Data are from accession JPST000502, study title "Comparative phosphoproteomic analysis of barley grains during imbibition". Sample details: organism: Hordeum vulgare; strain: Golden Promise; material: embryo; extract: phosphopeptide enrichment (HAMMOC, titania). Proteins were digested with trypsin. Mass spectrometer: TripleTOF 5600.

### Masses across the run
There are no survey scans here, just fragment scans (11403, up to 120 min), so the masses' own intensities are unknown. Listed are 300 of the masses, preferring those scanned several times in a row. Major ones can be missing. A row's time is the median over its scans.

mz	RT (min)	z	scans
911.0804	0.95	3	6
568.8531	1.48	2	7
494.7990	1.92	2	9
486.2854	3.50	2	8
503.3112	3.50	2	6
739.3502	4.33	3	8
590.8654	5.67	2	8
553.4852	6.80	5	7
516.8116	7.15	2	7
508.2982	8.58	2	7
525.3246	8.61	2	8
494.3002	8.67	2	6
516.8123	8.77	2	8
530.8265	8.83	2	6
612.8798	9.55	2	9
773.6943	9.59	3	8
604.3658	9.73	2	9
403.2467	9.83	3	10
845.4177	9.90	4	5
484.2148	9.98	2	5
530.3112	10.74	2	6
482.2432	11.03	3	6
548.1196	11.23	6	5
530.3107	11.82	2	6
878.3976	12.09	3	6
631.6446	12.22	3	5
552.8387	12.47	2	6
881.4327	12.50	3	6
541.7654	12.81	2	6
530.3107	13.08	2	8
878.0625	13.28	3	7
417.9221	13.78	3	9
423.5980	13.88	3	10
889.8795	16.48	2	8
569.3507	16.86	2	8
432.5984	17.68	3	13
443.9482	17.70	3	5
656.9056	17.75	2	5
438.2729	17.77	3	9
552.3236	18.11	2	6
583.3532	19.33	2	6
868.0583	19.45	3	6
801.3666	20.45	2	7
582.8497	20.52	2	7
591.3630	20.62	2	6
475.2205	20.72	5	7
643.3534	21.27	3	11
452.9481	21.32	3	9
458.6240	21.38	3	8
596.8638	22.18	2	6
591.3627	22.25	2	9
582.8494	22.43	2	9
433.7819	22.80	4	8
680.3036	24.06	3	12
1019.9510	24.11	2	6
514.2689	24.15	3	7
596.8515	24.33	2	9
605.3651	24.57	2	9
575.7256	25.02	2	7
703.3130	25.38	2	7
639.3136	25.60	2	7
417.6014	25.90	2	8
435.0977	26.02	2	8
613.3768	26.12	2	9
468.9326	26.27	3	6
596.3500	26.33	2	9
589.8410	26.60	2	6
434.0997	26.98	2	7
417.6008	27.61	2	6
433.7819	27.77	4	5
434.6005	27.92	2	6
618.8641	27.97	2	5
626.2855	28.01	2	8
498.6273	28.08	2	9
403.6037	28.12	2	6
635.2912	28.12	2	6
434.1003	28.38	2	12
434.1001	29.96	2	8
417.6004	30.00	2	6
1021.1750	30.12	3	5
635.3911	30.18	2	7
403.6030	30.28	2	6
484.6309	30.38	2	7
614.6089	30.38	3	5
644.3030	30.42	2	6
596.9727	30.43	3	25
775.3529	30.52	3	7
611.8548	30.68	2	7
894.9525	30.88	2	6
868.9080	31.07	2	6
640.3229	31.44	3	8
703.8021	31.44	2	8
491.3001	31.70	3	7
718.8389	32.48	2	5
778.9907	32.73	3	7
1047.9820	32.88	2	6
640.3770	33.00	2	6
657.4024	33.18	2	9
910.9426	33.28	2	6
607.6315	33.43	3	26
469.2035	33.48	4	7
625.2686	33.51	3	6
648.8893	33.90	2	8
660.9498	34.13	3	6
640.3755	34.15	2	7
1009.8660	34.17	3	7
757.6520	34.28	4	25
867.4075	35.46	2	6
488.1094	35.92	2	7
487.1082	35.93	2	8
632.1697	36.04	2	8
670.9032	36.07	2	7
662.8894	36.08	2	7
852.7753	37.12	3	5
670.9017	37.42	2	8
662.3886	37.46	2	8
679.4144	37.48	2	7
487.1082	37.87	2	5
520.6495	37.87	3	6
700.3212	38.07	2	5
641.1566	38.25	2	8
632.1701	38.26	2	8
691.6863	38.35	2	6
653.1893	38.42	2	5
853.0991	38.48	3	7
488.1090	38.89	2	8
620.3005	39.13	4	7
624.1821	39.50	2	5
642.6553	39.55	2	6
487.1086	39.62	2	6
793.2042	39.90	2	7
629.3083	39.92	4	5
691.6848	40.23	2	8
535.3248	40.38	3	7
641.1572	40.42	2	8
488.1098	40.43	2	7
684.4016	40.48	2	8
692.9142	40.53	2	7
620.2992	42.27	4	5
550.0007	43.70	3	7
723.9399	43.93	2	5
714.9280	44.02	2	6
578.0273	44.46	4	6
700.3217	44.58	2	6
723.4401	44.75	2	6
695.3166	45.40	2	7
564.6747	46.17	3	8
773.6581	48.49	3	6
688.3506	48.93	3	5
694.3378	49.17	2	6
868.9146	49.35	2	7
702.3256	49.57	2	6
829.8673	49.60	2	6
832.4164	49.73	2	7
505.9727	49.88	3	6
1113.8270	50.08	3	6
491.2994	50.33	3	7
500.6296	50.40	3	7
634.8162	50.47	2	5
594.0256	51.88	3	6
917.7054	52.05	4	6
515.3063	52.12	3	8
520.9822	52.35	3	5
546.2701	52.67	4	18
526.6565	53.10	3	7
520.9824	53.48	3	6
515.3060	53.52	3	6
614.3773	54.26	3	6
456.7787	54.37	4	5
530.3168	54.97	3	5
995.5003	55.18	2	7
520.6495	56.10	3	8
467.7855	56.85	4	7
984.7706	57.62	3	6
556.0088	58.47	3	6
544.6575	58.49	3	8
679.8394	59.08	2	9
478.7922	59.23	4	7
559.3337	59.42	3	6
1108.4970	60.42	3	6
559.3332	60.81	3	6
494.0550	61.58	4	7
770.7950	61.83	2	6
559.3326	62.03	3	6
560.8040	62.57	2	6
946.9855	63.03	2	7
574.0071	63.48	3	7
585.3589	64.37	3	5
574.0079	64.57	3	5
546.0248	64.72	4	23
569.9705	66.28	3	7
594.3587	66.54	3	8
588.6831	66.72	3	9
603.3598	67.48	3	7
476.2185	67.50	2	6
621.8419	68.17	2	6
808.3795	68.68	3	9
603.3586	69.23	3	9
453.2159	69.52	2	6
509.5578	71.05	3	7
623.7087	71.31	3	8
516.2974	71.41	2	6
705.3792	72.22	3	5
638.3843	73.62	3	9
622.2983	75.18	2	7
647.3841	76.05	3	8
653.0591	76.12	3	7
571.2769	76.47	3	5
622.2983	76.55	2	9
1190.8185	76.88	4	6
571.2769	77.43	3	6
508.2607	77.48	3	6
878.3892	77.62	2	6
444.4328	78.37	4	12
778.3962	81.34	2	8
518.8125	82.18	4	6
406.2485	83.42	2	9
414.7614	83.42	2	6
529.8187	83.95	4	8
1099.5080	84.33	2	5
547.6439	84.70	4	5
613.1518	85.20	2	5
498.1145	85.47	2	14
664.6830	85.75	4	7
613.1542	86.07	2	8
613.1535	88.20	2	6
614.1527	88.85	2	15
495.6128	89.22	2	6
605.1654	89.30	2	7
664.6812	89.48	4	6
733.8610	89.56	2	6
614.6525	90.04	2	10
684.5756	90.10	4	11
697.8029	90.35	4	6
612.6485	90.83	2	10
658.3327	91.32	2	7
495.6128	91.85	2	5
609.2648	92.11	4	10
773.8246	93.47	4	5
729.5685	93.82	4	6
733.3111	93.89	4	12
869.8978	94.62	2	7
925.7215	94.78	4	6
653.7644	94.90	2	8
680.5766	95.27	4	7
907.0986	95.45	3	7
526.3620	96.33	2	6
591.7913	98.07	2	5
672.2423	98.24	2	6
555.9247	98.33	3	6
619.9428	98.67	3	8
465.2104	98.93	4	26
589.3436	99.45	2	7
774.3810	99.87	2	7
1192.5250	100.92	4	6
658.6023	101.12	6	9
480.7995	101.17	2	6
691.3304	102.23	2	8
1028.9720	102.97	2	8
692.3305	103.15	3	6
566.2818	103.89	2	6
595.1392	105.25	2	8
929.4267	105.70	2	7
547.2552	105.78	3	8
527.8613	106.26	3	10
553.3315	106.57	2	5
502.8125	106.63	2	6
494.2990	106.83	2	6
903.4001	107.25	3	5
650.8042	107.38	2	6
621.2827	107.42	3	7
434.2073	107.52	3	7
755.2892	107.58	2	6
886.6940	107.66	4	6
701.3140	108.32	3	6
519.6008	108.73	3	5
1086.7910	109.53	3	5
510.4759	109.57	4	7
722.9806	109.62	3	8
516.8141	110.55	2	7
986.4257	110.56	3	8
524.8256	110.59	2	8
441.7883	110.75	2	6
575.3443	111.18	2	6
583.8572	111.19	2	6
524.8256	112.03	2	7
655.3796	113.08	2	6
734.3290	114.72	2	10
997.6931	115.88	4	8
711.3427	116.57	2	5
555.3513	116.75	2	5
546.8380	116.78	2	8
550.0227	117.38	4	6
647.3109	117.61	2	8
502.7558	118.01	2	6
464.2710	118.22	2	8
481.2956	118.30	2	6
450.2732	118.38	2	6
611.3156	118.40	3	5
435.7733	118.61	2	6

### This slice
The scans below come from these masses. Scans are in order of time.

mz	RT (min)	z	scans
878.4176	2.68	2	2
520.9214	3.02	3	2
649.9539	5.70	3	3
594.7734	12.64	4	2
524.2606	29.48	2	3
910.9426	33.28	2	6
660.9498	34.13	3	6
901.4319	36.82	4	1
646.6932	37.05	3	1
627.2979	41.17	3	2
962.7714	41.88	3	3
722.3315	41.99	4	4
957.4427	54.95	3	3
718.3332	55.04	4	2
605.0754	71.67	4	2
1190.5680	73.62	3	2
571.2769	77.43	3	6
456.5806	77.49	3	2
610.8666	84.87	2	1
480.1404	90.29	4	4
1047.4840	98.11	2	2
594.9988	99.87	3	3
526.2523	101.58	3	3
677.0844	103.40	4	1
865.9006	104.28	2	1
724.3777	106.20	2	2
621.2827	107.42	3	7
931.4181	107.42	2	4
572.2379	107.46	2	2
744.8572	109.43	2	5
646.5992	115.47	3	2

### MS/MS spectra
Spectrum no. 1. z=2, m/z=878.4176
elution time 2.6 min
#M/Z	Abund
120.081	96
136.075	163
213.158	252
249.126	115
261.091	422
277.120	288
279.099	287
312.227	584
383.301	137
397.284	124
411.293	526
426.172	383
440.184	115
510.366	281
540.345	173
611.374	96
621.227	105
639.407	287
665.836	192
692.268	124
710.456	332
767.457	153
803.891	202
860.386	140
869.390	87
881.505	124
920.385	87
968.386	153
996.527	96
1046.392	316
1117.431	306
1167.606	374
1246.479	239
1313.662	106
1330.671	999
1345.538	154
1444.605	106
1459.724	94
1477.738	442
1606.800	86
Labelled peaks: 120.081 [imm(F)], 136.075 [imm(Y)], 213.158 [b2], 261.091 [y2-H2O], 277.120 [int(FE)], 279.099 [y2], 312.227 [b3], 383.301 [a4], 397.284 [int(VVVV)], 411.293 [b4], 426.172 [y3], 440.184 [int(YFE)], 510.366 [b5], 639.407 [b6], 710.456 [b7], 767.457 [b8], 881.505 [b9], 996.527 [b10], 1046.392 [y9], 1117.431 [y10], 1167.606 [b12], 1246.479 [y11], 1313.662 [b13-NH3], 1330.671 [b13], 1345.538 [y12], 1444.605 [y13], 1459.724 [b14-H2O], 1477.738 [b14], 1606.800 [b15]
Putative peptide: IVVVVEAGNDGNYFEM
Match probability: 0.99

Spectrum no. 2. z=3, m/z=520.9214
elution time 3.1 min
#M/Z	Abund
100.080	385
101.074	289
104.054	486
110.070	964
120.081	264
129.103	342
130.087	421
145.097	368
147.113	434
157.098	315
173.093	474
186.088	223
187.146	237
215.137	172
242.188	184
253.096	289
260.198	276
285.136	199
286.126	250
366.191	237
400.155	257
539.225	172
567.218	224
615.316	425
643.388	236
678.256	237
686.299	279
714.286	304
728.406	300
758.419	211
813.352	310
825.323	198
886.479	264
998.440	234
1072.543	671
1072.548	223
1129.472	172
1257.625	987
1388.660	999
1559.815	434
Labelled peaks: 104.054 [imm(M)], 110.070 [imm(H)], 120.081 [imm(F)], 129.103 [y1-H2O], 130.087 [y1-NH3], 145.097 [a2], 147.113 [y1], 173.093 [b2], 186.088 [int(GQ)], 242.188 [y2-H2O], 260.198 [y2], 285.136 [int(HF)], 286.126 [b3-H2O], 643.388 [y5], 758.419 [y6], 886.479 [y7], 1072.543 [y9], 1257.625 [y11], 1388.660 [y12]
Putative peptide: ATMGQGEQDHFVLK
Match probability: 0.99

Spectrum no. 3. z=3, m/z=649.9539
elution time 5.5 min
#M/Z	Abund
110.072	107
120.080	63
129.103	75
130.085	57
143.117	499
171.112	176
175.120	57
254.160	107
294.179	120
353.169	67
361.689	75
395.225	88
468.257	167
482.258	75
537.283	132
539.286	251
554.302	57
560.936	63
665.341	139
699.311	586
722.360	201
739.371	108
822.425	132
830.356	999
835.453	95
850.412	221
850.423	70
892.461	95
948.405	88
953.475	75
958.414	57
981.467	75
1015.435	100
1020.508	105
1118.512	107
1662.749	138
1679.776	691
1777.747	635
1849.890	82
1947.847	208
Labelled peaks: 120.080 [imm(F)], 129.103 [y1-H2O], 130.085 [y1-NH3], 143.117 [a2], 171.112 [b2], 254.160 [int(PR)], 294.179 [y2], 395.225 [y3], 468.257 [int(PRVD)], 482.258 [y4], 539.286 [y5], 699.311 [y6], 830.356 [y7], 835.453 [b8-H3PO4], 892.461 [b9-H3PO4], 958.414 [y8], 1015.435 [y9], 1020.508 [b10-H3PO4], 1118.512 [b10], 1679.776 [y15-H3PO4], 1777.747 [y15], 1947.847 [p]
Putative peptide: AVPRVDS[Phospho]QGQMC[Carbamidomethyl]GSTFK
Match probability: 0.99

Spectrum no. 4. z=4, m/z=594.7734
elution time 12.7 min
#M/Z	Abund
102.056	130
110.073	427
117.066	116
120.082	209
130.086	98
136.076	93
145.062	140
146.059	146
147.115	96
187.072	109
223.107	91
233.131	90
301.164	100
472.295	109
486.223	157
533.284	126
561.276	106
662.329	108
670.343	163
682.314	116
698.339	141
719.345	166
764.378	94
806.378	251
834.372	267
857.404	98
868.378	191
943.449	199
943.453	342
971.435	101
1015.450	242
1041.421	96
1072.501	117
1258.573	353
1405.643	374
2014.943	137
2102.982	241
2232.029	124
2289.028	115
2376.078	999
Labelled peaks: 102.056 [imm(E)], 110.073 [imm(H)], 117.066 [a2], 120.082 [imm(F)], 130.086 [y1-NH3], 136.076 [imm(Y)], 145.062 [b2], 147.115 [y1], 187.072 [int(GE)], 301.164 [int(SGR)], 486.223 [b9^2+], 806.378 [a8], 834.372 [b8], 943.453 [y7], 971.435 [b9], 1072.501 [y8], 1258.573 [y10], 1405.643 [y11], 2102.982 [y17], 2232.029 [y18], 2289.028 [y19], 2376.078 [p]
Putative peptide: SGESGRPYHFGEESYREW[Trp->Kynurenin]AK
Match probability: 0.35

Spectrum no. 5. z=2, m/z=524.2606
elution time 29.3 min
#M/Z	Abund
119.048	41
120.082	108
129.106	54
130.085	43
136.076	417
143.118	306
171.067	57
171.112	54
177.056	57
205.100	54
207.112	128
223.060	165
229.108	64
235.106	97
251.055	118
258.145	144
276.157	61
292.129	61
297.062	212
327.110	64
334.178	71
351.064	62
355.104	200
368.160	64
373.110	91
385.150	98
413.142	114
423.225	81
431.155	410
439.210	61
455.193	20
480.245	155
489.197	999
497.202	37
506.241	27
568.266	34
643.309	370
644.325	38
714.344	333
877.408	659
Labelled peaks: -
Putative peptide: unknown

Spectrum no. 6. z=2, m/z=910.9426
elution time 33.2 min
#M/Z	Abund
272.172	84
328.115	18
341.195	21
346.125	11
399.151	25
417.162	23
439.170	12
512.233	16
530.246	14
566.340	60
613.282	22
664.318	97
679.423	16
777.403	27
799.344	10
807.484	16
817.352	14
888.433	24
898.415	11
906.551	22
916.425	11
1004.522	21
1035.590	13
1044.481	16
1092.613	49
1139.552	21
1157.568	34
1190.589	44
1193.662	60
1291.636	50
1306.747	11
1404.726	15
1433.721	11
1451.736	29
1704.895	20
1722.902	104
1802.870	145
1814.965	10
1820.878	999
Labelled peaks: 272.172 [y2], 328.115 [b3-H2O], 341.195 [y3-H3PO4], 346.125 [b3], 399.151 [b4-H2O], 417.162 [b4], 439.170 [y3], 512.233 [b5-H2O], 530.246 [b5], 566.340 [y5-H3PO4], 613.282 [b6-H2O], 664.318 [y5], 679.423 [y6-H3PO4], 777.403 [y6], 799.344 [b8-H2O], 807.484 [y7-H3PO4], 817.352 [b8], 888.433 [y7-NH3], 898.415 [b9-H2O], 906.551 [y8-H3PO4], 916.425 [b9], 1004.522 [y8], 1035.590 [y9-H3PO4], 1044.481 [b10], 1092.613 [y10-H3PO4], 1139.552 [b11-H2O], 1157.568 [b11], 1190.589 [y10], 1193.662 [y11-H3PO4], 1291.636 [y11], 1306.747 [y12-H3PO4], 1404.726 [y12], 1451.736 [b14-H3PO4], 1820.878 [p]
Putative peptide: ETDALTGEVQLPKS[Phospho]PR
Match probability: 0.99

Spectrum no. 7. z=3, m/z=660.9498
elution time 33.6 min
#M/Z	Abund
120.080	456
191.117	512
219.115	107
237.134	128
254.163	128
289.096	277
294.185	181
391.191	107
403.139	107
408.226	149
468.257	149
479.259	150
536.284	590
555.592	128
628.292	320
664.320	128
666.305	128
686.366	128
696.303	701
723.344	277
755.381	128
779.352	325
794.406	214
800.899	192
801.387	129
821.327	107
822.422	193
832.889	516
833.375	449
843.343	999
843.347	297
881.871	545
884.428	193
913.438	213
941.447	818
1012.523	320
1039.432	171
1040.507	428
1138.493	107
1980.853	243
Labelled peaks: 120.080 [imm(F)], 191.117 [a2], 219.115 [b2], 254.163 [int(PR)], 289.096 [int(C[Carbamidomethyl]GA)], 294.185 [y2], 391.191 [y3-NH3], 403.139 [int(C[Carbamidomethyl]GAN)], 408.226 [y3], 468.257 [int(PRVD)], 479.259 [y4], 536.284 [y5], 628.292 [p-H3PO4^3+], 686.366 [b6], 696.303 [y6], 755.381 [b7-H3PO4], 779.352 [y7-CH4SO], 832.889 [y15-H3PO4^2+], 843.347 [y7], 881.871 [y15^2+], 884.428 [b8-H3PO4], 941.447 [b9-H3PO4], 1039.432 [b9], 1040.507 [b10-H3PO4], 1138.493 [b10], 1980.853 [p]
Putative peptide: AFPRVDS[Phospho]EGVM[Oxidation]C[Carbamidomethyl]GANFK
Match probability: 0.99

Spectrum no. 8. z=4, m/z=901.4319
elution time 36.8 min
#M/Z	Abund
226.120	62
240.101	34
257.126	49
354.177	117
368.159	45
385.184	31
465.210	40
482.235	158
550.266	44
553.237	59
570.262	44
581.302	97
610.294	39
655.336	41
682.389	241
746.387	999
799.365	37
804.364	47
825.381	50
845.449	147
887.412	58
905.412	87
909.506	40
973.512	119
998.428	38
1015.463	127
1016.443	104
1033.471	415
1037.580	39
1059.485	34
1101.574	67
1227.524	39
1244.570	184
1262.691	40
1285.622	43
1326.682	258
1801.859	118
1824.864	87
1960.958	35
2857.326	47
Labelled peaks: 226.120 [int(QP)], 240.101 [b2-NH3], 257.126 [b2], 354.177 [int(QPQ)], 368.159 [b3-NH3], 385.184 [b3], 482.235 [int(QPQQ)], 550.266 [y4], 553.237 [b5-NH3], 570.262 [b5], 581.302 [int(PQQQV)], 610.294 [int(PQQQQ)], 655.336 [y11-NH3^2+], 682.389 [y6-CH4SO], 746.387 [y6], 804.364 [b7], 845.449 [y7], 905.412 [b8], 973.512 [y8], 1015.463 [b9-H2O], 1016.443 [b9-NH3], 1033.471 [b9], 1037.580 [y9-CH4SO], 1101.574 [y9], 1262.691 [y11-CH4SO], 1285.622 [y22^2+], 1326.682 [y11], 1801.859 [p^2+], 1960.958 [y17], 2857.326 [b25]
Putative peptide: QQQGQSFTQPQQQQSQSFGQPQQQVPVEVM[Oxidation]R
Match probability: 0.90

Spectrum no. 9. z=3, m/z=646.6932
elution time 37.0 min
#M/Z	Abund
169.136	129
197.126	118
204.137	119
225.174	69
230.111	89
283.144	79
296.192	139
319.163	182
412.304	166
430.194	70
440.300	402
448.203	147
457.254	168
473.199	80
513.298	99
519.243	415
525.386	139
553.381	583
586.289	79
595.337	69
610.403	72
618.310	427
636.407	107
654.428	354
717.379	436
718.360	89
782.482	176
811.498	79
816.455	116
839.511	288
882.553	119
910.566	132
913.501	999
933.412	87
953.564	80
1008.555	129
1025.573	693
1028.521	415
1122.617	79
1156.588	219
Labelled peaks: 204.137 [y2], 319.163 [y3], 412.304 [a4], 430.194 [y4-H2O], 440.300 [b4], 448.203 [y4], 457.254 [y9^2+], 513.298 [b10^2+], 519.243 [y5], 525.386 [a5], 553.381 [b5], 618.310 [y6], 636.407 [b6-H2O], 654.428 [b6], 717.379 [y7], 782.482 [b7], 816.455 [y8], 839.511 [b8], 913.501 [y9], 1008.555 [b10-NH3], 1025.573 [b10], 1028.521 [y10], 1122.617 [b11], 1156.588 [y12]
Putative peptide: RIAVITQGADPVVVAEDGK
Match probability: 0.99

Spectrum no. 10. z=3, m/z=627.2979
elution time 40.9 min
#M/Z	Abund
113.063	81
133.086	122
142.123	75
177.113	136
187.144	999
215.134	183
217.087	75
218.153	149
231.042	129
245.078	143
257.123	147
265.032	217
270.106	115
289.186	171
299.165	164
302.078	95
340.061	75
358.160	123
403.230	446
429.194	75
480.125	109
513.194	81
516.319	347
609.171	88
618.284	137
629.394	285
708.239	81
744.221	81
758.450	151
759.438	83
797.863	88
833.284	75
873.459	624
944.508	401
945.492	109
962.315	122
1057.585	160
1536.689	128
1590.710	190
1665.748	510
Labelled peaks: 187.144 [a2], 218.153 [y2], 245.078 [int(DE)], 257.123 [int(NAA)], 289.186 [y3], 358.160 [int(DEL)], 403.230 [y4], 516.319 [y5], 629.394 [y6], 758.450 [y7], 797.863 [y12^2+], 873.459 [y8], 944.508 [y9], 1057.585 [y10], 1665.748 [y13]
Putative peptide: TIAEC[Glutathione]LADELINAAK
Match probability: 0.85

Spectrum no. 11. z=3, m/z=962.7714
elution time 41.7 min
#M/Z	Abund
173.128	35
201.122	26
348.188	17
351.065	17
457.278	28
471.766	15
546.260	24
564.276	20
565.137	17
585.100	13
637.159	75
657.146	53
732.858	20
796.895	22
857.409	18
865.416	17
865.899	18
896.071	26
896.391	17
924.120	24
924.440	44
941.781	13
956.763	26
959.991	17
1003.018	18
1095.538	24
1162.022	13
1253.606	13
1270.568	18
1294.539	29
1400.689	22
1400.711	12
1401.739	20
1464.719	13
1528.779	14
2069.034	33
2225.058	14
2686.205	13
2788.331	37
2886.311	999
Labelled peaks: 173.128 [a2], 201.122 [b2], 348.188 [b3], 457.278 [y5], 471.766 [y9^2+], 546.260 [b5-H2O], 564.276 [b5], 732.858 [y13^2+], 796.895 [y15^2+], 865.416 [y16^2+], 896.071 [y24^3+], 956.763 [p-H2O^3+], 1162.022 [y21^2+], 1294.539 [b11], 1400.711 [y13-CH4SO], 1464.719 [y13], 1528.779 [y15-CH4SO], 2069.034 [y19], 2225.058 [y21-H3PO4], 2686.205 [y24], 2886.311 [p]
Putative peptide: TVFSESS[Phospho]PELHGAPM[Oxidation]YDSERIPAAAK
Match probability: 0.65
Also possible: TVFSES[Phospho]SPELHGAPM[Oxidation]YDSERIPAAAK 0.20

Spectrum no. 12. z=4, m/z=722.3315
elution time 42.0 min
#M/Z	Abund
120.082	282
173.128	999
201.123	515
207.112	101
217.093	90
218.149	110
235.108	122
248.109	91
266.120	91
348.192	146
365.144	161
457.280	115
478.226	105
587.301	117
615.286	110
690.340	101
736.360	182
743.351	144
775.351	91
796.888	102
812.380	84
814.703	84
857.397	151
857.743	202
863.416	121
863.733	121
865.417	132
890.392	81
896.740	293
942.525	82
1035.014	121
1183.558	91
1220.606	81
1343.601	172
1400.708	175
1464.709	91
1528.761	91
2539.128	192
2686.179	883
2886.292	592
Labelled peaks: 120.082 [imm(F)], 173.128 [a2], 201.123 [b2], 207.112 [int(FS-CO)], 218.149 [y2], 235.108 [int(FS)], 348.192 [b3], 457.280 [y5], 690.340 [y19^3+], 796.888 [y15^2+], 865.417 [y16^2+], 890.392 [b24^3+], 942.525 [y9], 1035.014 [y19^2+], 1343.601 [y24^2+], 1400.708 [y13-CH4SO], 1464.709 [y13], 2539.128 [y23], 2686.179 [y24], 2886.292 [p]
Putative peptide: TVFSESS[Phospho]PELHGAPM[Oxidation]YDSERIPAAAK
Match probability: 0.60
Also possible: TVFSES[Phospho]SPELHGAPM[Oxidation]YDSERIPAAAK 0.15; TVFS[Phospho]ESSPELHGAPM[Oxidation]YDSERIPAAAK 0.10

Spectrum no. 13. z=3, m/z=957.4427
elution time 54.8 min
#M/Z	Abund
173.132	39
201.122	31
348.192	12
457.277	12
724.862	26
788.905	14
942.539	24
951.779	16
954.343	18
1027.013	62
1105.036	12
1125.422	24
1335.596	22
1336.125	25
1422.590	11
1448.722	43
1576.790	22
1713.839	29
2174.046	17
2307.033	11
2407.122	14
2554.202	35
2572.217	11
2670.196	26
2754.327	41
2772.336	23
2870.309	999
Labelled peaks: 173.132 [a2], 201.122 [b2], 348.192 [b3], 457.277 [y5], 724.862 [y13^2+], 788.905 [y15^2+], 942.539 [y9], 951.779 [p-NH3^3+], 1027.013 [y19^2+], 1105.036 [y21-H3PO4^2+], 1335.596 [y24^2+], 1422.590 [b13], 1448.722 [y13], 1576.790 [y15], 1713.839 [y16], 2307.033 [y21], 2572.217 [y24-H3PO4], 2670.196 [y24], 2870.309 [p]
Putative peptide: TVFSESS[Phospho]PELHGAPMYDSERIPAAAK
Match probability: 0.70
Also possible: TVFSES[Phospho]SPELHGAPMYDSERIPAAAK 0.15

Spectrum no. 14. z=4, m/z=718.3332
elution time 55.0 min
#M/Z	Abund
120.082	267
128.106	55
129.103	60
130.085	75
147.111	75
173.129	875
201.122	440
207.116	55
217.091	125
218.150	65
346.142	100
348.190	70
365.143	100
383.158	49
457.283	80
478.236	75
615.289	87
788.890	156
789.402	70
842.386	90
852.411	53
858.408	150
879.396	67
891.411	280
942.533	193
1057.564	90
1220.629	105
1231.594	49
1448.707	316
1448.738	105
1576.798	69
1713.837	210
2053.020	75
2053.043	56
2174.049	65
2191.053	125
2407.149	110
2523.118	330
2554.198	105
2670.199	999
Labelled peaks: 120.082 [imm(F)], 129.103 [y1-H2O], 130.085 [y1-NH3], 147.111 [y1], 173.129 [a2], 201.122 [b2], 218.150 [y2], 348.190 [b3], 457.283 [y5], 788.890 [y15^2+], 942.533 [y9], 1057.564 [y10], 1220.629 [y11], 1448.707 [y13], 1576.798 [y15], 1713.837 [y16], 2053.020 [y19], 2523.118 [y23], 2670.199 [y24]
Putative peptide: TVFSESS[Phospho]PELHGAPMYDSERIPAAAK
Match probability: 0.55
Also possible: TVFSES[Phospho]SPELHGAPMYDSERIPAAAK 0.15; TVFS[Phospho]ESSPELHGAPMYDSERIPAAAK 0.15

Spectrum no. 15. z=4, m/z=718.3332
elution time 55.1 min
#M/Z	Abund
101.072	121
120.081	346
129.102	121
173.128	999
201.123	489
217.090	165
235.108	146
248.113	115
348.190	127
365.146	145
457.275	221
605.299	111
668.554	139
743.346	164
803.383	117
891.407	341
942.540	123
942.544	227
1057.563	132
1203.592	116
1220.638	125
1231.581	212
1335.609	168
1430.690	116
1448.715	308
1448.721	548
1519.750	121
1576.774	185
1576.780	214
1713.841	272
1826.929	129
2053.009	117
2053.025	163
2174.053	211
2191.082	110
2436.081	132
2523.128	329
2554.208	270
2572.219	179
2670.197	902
Labelled peaks: 120.081 [imm(F)], 129.102 [y1-H2O], 173.128 [a2], 201.123 [b2], 235.108 [int(FS)], 348.190 [b3], 457.275 [y5], 942.540 [y9], 1057.563 [y10], 1203.592 [y11-NH3], 1220.638 [y11], 1335.609 [y24^2+], 1430.690 [y13-H2O], 1448.721 [y13], 1519.750 [y14], 1576.780 [y15], 1713.841 [y16], 1826.929 [y17], 2053.025 [y19], 2436.081 [y22], 2523.128 [y23], 2572.219 [y24-H3PO4], 2670.197 [y24]
Putative peptide: TVFSESS[Phospho]PELHGAPMYDSERIPAAAK
Match probability: 0.65
Also possible: TVFSES[Phospho]SPELHGAPMYDSERIPAAAK 0.20; TVFS[Phospho]ESSPELHGAPMYDSERIPAAAK 0.10

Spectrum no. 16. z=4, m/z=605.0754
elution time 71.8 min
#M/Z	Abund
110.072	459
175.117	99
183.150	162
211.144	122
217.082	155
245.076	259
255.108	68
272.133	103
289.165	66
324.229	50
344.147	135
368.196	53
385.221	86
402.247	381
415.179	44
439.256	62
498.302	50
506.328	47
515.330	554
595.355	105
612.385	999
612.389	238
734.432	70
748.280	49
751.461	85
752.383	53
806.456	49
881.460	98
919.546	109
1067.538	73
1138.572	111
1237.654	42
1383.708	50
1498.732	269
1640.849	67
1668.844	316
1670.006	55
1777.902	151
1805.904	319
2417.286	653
Labelled peaks: 110.072 [imm(H)], 175.117 [y1], 183.150 [int(PL-CO)], 211.144 [int(PL)], 217.082 [a2], 245.076 [b2], 272.133 [y2-NH3], 289.165 [y2], 324.229 [int(PLL)], 344.147 [b3], 385.221 [y3-NH3], 402.247 [y3], 415.179 [b4], 439.256 [int(PLLD)], 498.302 [y4-NH3], 515.330 [y4], 595.355 [y5-NH3], 612.385 [y5], 748.280 [b7], 806.456 [y7], 919.546 [y8], 1383.708 [b12], 1498.732 [b13], 1640.849 [a15], 1668.844 [b15], 1670.006 [y14], 1777.902 [a16], 1805.904 [b16], 2417.286 [p]
Putative peptide: DEVASMDRRPLLDLGHPLLNR
Match probability: 0.99

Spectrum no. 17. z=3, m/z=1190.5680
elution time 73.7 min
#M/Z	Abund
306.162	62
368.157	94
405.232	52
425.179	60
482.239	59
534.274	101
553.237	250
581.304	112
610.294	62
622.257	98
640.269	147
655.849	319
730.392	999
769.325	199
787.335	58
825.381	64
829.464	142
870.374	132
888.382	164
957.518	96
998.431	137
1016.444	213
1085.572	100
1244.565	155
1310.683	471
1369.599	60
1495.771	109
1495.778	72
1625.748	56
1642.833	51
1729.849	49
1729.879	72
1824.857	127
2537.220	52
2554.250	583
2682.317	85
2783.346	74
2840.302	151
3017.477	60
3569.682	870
Labelled peaks: 306.162 [y2], 368.157 [b3], 405.232 [y3], 425.179 [b4], 482.239 [int(QPQQ)], 534.274 [y4], 553.237 [b5], 581.304 [int(PQQQV)], 610.294 [int(PQQQQ)], 622.257 [b6-H2O], 640.269 [b6], 655.849 [y11^2+], 730.392 [y6], 769.325 [b7-H2O], 787.335 [b7], 829.464 [y7], 870.374 [b8-H2O], 888.382 [b8], 957.518 [y8], 998.431 [b9-H2O], 1016.444 [b9], 1085.572 [y9], 1310.683 [y11], 1369.599 [b12], 1495.771 [y13], 1625.748 [b14], 1642.833 [y14], 1729.849 [y30^2+], 1729.879 [y15], 2537.220 [y22-NH3], 2554.250 [y22], 2682.317 [y23], 2783.346 [y24], 2840.302 [b25], 3017.477 [y26], 3569.682 [p]
Putative peptide: [Gln->pyro-Glu]-QQQGQSFTQPQQQQSQSFGQPQQQVPVEVMR
Match probability: 0.99

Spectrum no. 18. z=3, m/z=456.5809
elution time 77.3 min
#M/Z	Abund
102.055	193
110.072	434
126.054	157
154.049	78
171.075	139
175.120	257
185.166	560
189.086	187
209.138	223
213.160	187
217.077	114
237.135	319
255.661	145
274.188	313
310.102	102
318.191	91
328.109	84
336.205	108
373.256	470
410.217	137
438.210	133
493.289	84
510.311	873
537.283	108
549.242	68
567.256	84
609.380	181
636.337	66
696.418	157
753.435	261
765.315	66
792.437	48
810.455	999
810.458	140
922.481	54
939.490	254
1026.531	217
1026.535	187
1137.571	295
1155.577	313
Labelled peaks: 102.055 [imm(E)], 110.072 [imm(H)], 175.120 [y1], 185.166 [a2], 209.138 [int(VH-CO)], 213.160 [b2], 237.135 [int(VH)], 255.661 [y4^2+], 274.188 [y2], 336.205 [int(VHV)], 373.256 [y3], 493.289 [y4-NH3], 510.311 [y4], 609.380 [y5], 696.418 [y6], 753.435 [y7], 810.458 [y8], 922.481 [y9-NH3], 1026.535 [y10], 1137.571 [y11-H2O], 1155.577 [y11]
Putative peptide: LVESEGGSVHVVR
Match probability: 0.99

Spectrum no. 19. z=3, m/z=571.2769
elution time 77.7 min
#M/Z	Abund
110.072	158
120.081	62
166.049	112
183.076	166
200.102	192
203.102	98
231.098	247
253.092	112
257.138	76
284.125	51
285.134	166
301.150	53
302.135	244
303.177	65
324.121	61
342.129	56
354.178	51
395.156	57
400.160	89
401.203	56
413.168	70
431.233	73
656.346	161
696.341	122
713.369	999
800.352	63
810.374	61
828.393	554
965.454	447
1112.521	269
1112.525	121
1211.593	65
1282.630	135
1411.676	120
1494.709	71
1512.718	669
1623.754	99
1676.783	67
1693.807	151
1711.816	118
Labelled peaks: 110.072 [imm(H)], 120.081 [imm(F)], 183.076 [b2-NH3], 200.102 [b2], 203.102 [int(TE-CO)], 231.098 [int(TE)], 253.092 [int(HD)], 257.138 [int(FH-CO)], 284.125 [b3-NH3], 285.134 [int(FH)], 301.150 [b3], 302.135 [int(TEA)], 303.177 [y2], 354.178 [int(PQQ)], 400.160 [int(FHD)], 401.203 [int(TEAV)], 413.168 [b4-NH3], 431.233 [y3], 656.346 [y5], 696.341 [y6-NH3], 713.369 [y6], 828.393 [y7], 965.454 [y8], 1112.525 [y9], 1211.593 [y10], 1282.630 [y11], 1411.676 [y12], 1494.709 [y13-H2O], 1512.718 [y13], 1623.754 [y14-NH3], 1711.816 [p]
Putative peptide: AQTEAVFHDGPQQQR
Match probability: 0.99

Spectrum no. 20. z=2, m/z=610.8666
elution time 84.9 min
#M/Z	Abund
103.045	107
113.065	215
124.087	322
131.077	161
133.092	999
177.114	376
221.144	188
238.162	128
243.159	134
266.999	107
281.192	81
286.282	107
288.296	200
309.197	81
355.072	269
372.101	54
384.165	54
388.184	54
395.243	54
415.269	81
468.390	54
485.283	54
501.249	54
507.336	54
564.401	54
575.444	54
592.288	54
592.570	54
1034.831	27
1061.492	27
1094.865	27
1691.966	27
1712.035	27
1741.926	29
Labelled peaks: -
Putative peptide: no confident match

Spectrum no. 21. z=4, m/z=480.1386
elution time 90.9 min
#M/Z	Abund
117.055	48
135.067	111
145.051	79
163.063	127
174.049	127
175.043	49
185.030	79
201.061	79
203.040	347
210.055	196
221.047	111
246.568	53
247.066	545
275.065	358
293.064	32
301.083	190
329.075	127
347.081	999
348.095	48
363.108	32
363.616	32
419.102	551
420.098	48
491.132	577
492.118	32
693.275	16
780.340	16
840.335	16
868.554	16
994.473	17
Labelled peaks: -
Putative peptide: unassigned

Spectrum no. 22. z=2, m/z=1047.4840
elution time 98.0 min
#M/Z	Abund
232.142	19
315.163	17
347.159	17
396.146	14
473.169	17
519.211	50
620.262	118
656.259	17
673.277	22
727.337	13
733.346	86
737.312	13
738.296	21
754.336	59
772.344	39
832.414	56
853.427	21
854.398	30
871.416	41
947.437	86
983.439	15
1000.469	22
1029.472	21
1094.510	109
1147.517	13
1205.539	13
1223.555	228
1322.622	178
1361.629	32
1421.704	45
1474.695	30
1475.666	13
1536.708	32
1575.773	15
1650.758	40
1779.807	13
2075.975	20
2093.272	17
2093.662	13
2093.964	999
Labelled peaks: 232.142 [y2], 315.163 [b3], 519.211 [y5], 620.262 [y6], 656.259 [b6-NH3], 673.277 [b6], 733.346 [y7], 754.336 [b7-H2O], 772.344 [b7], 832.414 [y8], 854.398 [b8-NH3], 871.416 [b8], 947.437 [y9], 983.439 [b9-NH3], 1000.469 [b9], 1094.510 [y10], 1147.517 [b10], 1205.539 [y11-H2O], 1223.555 [y11], 1322.622 [y12], 1361.629 [b12], 1421.704 [y13], 1474.695 [b13], 1536.708 [y14], 1575.773 [b14], 1650.758 [y15], 1779.807 [y16], 2093.964 [p]
Putative peptide: SLNENDVVEFDVITGDDGR
Match probability: 0.99

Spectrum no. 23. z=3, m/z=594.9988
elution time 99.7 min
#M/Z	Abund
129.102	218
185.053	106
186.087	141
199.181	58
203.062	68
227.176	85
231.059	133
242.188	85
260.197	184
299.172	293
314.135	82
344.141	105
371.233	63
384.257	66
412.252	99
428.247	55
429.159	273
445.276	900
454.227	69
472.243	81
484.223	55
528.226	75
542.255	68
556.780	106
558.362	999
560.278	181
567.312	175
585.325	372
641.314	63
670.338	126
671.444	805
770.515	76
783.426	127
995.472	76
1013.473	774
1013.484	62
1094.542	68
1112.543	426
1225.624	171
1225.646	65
Labelled peaks: 129.102 [y1-H2O], 186.087 [int(GQ)], 199.181 [int(LL-CO)], 203.062 [a2], 227.176 [int(LL)], 231.059 [b2], 242.188 [y2-H2O], 260.197 [y2], 299.172 [int(LGQ)], 314.135 [int(PTD)], 344.141 [b3], 371.233 [y3-NH3], 412.252 [int(LLGQ)], 428.247 [y4-NH3], 429.159 [int(PTDD)], 445.276 [y4], 454.227 [b4-H2O], 472.243 [b4], 528.226 [int(PTDDV)], 556.780 [b10^2+], 558.362 [y5], 567.312 [b5-H2O], 585.325 [b5], 641.314 [int(PTDDVL)], 671.444 [y6], 770.515 [y7], 783.426 [b7], 995.472 [b9-H2O], 1013.473 [b9], 1094.542 [b10-H2O], 1112.543 [b10], 1225.624 [b11]
Putative peptide: DDLKLPTDDVLLGQIK
Match probability: 0.99

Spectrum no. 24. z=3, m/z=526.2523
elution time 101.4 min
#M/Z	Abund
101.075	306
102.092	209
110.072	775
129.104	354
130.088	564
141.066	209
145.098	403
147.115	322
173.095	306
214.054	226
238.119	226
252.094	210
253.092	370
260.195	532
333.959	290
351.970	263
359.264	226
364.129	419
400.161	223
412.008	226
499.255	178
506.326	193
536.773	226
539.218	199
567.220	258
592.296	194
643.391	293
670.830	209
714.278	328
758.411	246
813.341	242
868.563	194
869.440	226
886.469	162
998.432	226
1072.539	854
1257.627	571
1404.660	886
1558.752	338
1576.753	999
Compared with scan 2, the neutral mass is about 15.99 Da heavier. Shared peaks include that scan's b2, y1, y2, y5, y6, y7, y9 and y11. Moved by the same mass: that scan's y12 to 1404.660.
Labelled peaks: 110.072 [imm(H)], 130.088 [y1-NH3], 145.098 [a2], 147.115 [y1], 173.095 [b2], 253.092 [int(DH)], 260.195 [y2], 359.264 [y3], 400.161 [int(DHF)], 499.255 [y8-H2O^2+], 506.326 [y4], 536.773 [y9^2+], 592.296 [y10-NH3^2+], 643.391 [y5], 758.411 [y6], 869.440 [y7-NH3], 886.469 [y7], 1072.539 [y9], 1257.627 [y11], 1404.660 [y12]
Putative peptide: ATM[Oxidation]GQGEQDHFVLK
Match probability: 0.99

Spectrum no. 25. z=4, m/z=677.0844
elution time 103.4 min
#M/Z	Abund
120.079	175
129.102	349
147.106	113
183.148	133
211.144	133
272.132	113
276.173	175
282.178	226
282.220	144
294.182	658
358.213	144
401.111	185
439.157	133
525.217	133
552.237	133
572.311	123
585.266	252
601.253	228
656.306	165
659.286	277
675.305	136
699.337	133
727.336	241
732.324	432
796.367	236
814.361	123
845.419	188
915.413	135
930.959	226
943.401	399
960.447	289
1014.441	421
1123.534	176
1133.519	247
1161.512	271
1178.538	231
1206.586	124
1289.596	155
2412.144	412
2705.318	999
Labelled peaks: 120.079 [imm(F)], 129.102 [y1-H2O], 183.148 [int(PL-CO)], 211.144 [int(PL)], 272.132 [b2], 294.182 [y2], 358.213 [int(PLF)], 439.157 [int(GHED)], 572.311 [int(PLFVD)], 585.266 [b5], 656.306 [b6], 675.305 [y5], 699.337 [a7], 727.336 [b7], 732.324 [y6], 796.367 [b8-H2O], 814.361 [b8], 845.419 [y7], 915.413 [a9], 930.959 [b17^2+], 943.401 [b9], 960.447 [y8], 1014.441 [b10], 1133.519 [a11], 1161.512 [b11], 1206.586 [y10], 1289.596 [b12], 2412.144 [b22], 2705.318 [p]
Putative peptide: DRPSEAASEAFKPLFVDIGHEDFK
Match probability: 0.99

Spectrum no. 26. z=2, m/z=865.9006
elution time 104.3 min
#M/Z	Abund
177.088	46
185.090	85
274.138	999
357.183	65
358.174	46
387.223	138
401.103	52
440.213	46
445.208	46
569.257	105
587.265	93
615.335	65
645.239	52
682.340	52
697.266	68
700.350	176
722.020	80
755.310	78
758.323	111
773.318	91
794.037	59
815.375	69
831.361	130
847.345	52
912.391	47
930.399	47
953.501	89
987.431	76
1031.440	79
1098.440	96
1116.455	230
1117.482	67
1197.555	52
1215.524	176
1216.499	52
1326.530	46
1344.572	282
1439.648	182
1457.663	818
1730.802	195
Labelled peaks: 177.088 [y2], 185.090 [int(PS)], 274.138 [y3], 357.183 [b3], 387.223 [y4], 440.213 [b4-H2O], 569.257 [b5-H2O], 587.265 [b5], 615.335 [y6], 682.340 [b6-H2O], 700.350 [b6], 815.375 [b7], 912.391 [b8-H2O], 930.399 [b8], 987.431 [b9], 1031.440 [y10], 1098.440 [b10-H2O], 1116.455 [b10], 1215.524 [b11], 1344.572 [b12], 1439.648 [b13-H2O], 1457.663 [b13], 1730.802 [p]
Putative peptide: DLQTEIDDGEVEIPSA
Match probability: 0.99

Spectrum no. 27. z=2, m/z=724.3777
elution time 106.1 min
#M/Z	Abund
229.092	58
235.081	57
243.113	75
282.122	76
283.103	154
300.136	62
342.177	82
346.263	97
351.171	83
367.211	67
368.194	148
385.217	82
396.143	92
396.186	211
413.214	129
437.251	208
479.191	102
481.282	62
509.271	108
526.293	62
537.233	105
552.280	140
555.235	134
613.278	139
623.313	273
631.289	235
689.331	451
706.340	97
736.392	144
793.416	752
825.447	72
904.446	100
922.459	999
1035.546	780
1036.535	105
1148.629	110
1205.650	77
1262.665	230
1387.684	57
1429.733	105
Labelled peaks: 229.092 [int(NGG)], 243.113 [b3], 282.122 [b4-H2O], 283.103 [b4-NH3], 342.177 [int(NGGL)], 385.217 [a5], 396.186 [b5-NH3], 413.214 [b5], 437.251 [y3], 509.271 [b6-NH3], 526.293 [b6], 552.280 [y4], 623.313 [y5], 736.392 [y6], 793.416 [y7], 825.447 [b9], 904.446 [y8-H2O], 922.459 [y8], 1035.546 [y9], 1148.629 [y10], 1205.650 [y11], 1262.665 [y12]
Putative peptide: ANGGLIEGIADYVR
Match probability: 0.98

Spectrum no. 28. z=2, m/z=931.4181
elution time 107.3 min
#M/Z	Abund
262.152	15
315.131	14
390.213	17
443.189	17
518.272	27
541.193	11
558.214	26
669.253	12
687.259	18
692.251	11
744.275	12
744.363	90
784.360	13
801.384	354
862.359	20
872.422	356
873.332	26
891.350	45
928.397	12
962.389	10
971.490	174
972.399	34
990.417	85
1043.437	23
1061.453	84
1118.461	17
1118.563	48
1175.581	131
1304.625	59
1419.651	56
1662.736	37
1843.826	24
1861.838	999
Labelled peaks: 262.152 [y2], 315.131 [b3], 390.213 [y3], 443.189 [b4], 518.272 [y4], 541.193 [b5-NH3], 558.214 [b5], 669.253 [b6-H2O], 687.259 [b6], 744.275 [b7], 744.363 [y6], 784.360 [y7-NH3], 801.384 [y7], 872.422 [y8], 873.332 [b8-H2O], 891.350 [b8], 971.490 [y9], 972.399 [b9-H2O], 990.417 [b9], 1043.437 [b10-H2O], 1061.453 [b10], 1118.563 [y10], 1175.581 [y11], 1304.625 [y12], 1419.651 [y13], 1662.736 [y15], 1861.838 [p]
Putative peptide: AQDQDEGFVAGPEQQSR
Match probability: 0.99

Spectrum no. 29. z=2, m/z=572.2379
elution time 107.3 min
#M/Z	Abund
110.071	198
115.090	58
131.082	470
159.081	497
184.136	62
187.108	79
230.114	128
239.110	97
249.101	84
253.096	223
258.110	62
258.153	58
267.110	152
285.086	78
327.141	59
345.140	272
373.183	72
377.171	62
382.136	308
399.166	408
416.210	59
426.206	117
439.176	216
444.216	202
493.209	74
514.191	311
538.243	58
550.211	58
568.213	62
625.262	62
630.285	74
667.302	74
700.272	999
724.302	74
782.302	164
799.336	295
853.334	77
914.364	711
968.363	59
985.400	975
Labelled peaks: 110.071 [imm(H)], 131.082 [a2], 230.114 [b3], 249.101 [int(HE-H2O)], 258.110 [int(AAD)], 267.110 [int(HE)], 345.140 [b4], 382.136 [y3-NH3], 399.166 [y3], 426.206 [b5-H2O], 439.176 [int(WDH)], 444.216 [b5], 493.209 [y8^2+], 514.191 [y4], 538.243 [int(VWDH)], 568.213 [int(WDHE)], 630.285 [b6], 700.272 [y5], 782.302 [y6-NH3], 799.336 [y6], 914.364 [y7], 968.363 [y8-NH3], 985.400 [y8]
Putative peptide: SAADVWDHEN
Match probability: 0.99

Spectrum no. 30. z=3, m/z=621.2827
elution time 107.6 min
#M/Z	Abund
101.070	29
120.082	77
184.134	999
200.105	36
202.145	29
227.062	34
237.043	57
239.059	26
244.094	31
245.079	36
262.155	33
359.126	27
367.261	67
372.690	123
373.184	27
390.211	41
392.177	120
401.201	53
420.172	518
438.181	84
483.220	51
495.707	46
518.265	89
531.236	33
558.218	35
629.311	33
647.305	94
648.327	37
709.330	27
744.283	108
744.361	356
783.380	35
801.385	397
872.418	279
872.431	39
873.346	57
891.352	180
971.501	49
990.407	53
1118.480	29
Same neutral mass as scan 28, in a different charge state and at about the same time. The peaks in common include that scan's b9, y2, y3, y4, y6, y7, y8 and y9.
Labelled peaks: 101.070 [imm(Q)], 120.082 [imm(F)], 200.105 [b2], 244.094 [int(QD)], 245.079 [int(DE)], 262.155 [y2], 372.690 [y6^2+], 373.184 [y3-NH3], 390.211 [y3], 401.201 [y7^2+], 483.220 [int(PEQQ)], 518.265 [y4], 558.218 [b5], 629.311 [y5-H2O], 647.305 [y5], 744.283 [b7], 744.361 [y6], 783.380 [y7-H2O], 801.385 [y7], 872.418 [y8], 873.346 [b8-H2O], 891.352 [b8], 971.501 [y9], 990.407 [b9], 1118.480 [b11]
Putative peptide: AQDQDEGFVAGPEQQSR
Match probability: 0.99

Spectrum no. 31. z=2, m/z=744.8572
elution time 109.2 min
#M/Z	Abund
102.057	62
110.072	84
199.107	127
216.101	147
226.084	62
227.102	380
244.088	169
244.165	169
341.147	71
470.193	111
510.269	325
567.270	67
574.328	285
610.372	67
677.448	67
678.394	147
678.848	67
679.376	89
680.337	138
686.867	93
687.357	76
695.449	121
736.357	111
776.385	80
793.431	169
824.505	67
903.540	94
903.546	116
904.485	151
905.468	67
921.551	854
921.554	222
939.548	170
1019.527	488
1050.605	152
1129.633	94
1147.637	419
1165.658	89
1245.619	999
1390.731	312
Labelled peaks: 199.107 [int(EP-CO)], 216.101 [a2], 226.084 [b2-H2O], 227.102 [int(EP)], 244.088 [b2], 244.165 [y2], 341.147 [b3], 470.193 [b4], 510.269 [y8^2+], 567.270 [y4], 574.328 [y10-H3PO4^2+], 680.337 [y5], 695.449 [y6-H3PO4], 736.357 [p-NH3^2+], 793.431 [y6], 824.505 [y7-H3PO4], 921.551 [y8-H3PO4], 1019.527 [y8], 1050.605 [y9-H3PO4], 1147.637 [y10-H3PO4], 1245.619 [y10]
Putative peptide: NEPEPEIIRS[Phospho]PK
Match probability: 0.99

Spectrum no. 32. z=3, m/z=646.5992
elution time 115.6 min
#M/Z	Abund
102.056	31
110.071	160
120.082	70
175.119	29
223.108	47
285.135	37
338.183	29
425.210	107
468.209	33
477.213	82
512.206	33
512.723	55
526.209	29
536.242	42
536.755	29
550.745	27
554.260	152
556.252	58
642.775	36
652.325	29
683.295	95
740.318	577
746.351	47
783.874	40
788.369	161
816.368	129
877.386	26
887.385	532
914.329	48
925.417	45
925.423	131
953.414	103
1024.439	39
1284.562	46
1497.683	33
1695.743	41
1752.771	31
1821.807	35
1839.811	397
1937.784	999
Labelled peaks: 110.071 [imm(H)], 120.082 [imm(F)], 175.119 [y1], 285.135 [int(HF)], 338.183 [y2], 425.210 [y3], 477.213 [b9-H3PO4^2+], 512.723 [y8^2+], 526.209 [b9^2+], 536.242 [y4-H2O], 550.745 [b10-H3PO4^2+], 554.260 [y4], 556.252 [b6-H3PO4], 642.775 [y10^2+], 683.295 [y5], 740.318 [y6], 816.368 [b8-H3PO4], 887.385 [y7], 914.329 [b8], 953.414 [b9-H3PO4], 1024.439 [y8], 1284.562 [y10], 1497.683 [y12], 1695.743 [y14-H3PO4], 1752.771 [y15-H3PO4], 1937.784 [p]
Putative peptide: SGES[Phospho]GRPYHFGEESYR
Match probability: 0.50
Also possible: S[Phospho]GESGRPYHFGEESYR 0.45

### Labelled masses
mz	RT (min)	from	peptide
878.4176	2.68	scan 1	IVVVVEAGNDGNYFEM
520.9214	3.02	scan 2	ATMGQGEQDHFVLK
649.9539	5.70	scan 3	AVPRVDS[Phospho]QGQMC[Carbamidomethyl]GSTFK
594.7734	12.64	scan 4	SGESGRPYHFGEESYREW[Trp->Kynurenin]AK (only a guess)
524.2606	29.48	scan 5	unknown
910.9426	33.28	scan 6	ETDALTGEVQLPKS[Phospho]PR
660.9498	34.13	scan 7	AFPRVDS[Phospho]EGVM[Oxidation]C[Carbamidomethyl]GANFK
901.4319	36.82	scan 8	QQQGQSFTQPQQQQSQSFGQPQQQVPVEVM[Oxidation]R
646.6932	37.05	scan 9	RIAVITQGADPVVVAEDGK
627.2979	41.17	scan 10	TIAEC[Glutathione]LADELINAAK
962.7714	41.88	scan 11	TVFSESS[Phospho]PELHGAPM[Oxidation]YDSERIPAAAK (site uncertain)
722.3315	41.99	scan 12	TVFSESS[Phospho]PELHGAPM[Oxidation]YDSERIPAAAK (site uncertain)
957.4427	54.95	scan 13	TVFSESS[Phospho]PELHGAPMYDSERIPAAAK (site uncertain)
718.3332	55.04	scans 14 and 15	TVFSESS[Phospho]PELHGAPMYDSERIPAAAK (site uncertain)
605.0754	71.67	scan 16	DEVASMDRRPLLDLGHPLLNR
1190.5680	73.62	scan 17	[Gln->pyro-Glu]-QQQGQSFTQPQQQQSQSFGQPQQQVPVEVMR
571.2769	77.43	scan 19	AQTEAVFHDGPQQQR
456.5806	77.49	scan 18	LVESEGGSVHVVR
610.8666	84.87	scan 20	unknown
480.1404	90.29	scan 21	unknown
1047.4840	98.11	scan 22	SLNENDVVEFDVITGDDGR
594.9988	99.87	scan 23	DDLKLPTDDVLLGQIK
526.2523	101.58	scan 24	ATM[Oxidation]GQGEQDHFVLK
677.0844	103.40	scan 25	DRPSEAASEAFKPLFVDIGHEDFK
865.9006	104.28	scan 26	DLQTEIDDGEVEIPSA
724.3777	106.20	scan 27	ANGGLIEGIADYVR
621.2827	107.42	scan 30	AQDQDEGFVAGPEQQSR
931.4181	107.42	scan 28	AQDQDEGFVAGPEQQSR
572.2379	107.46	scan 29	SAADVWDHEN
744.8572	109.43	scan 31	NEPEPEIIRS[Phospho]PK
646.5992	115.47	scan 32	SGES[Phospho]GRPYHFGEESYR (site uncertain)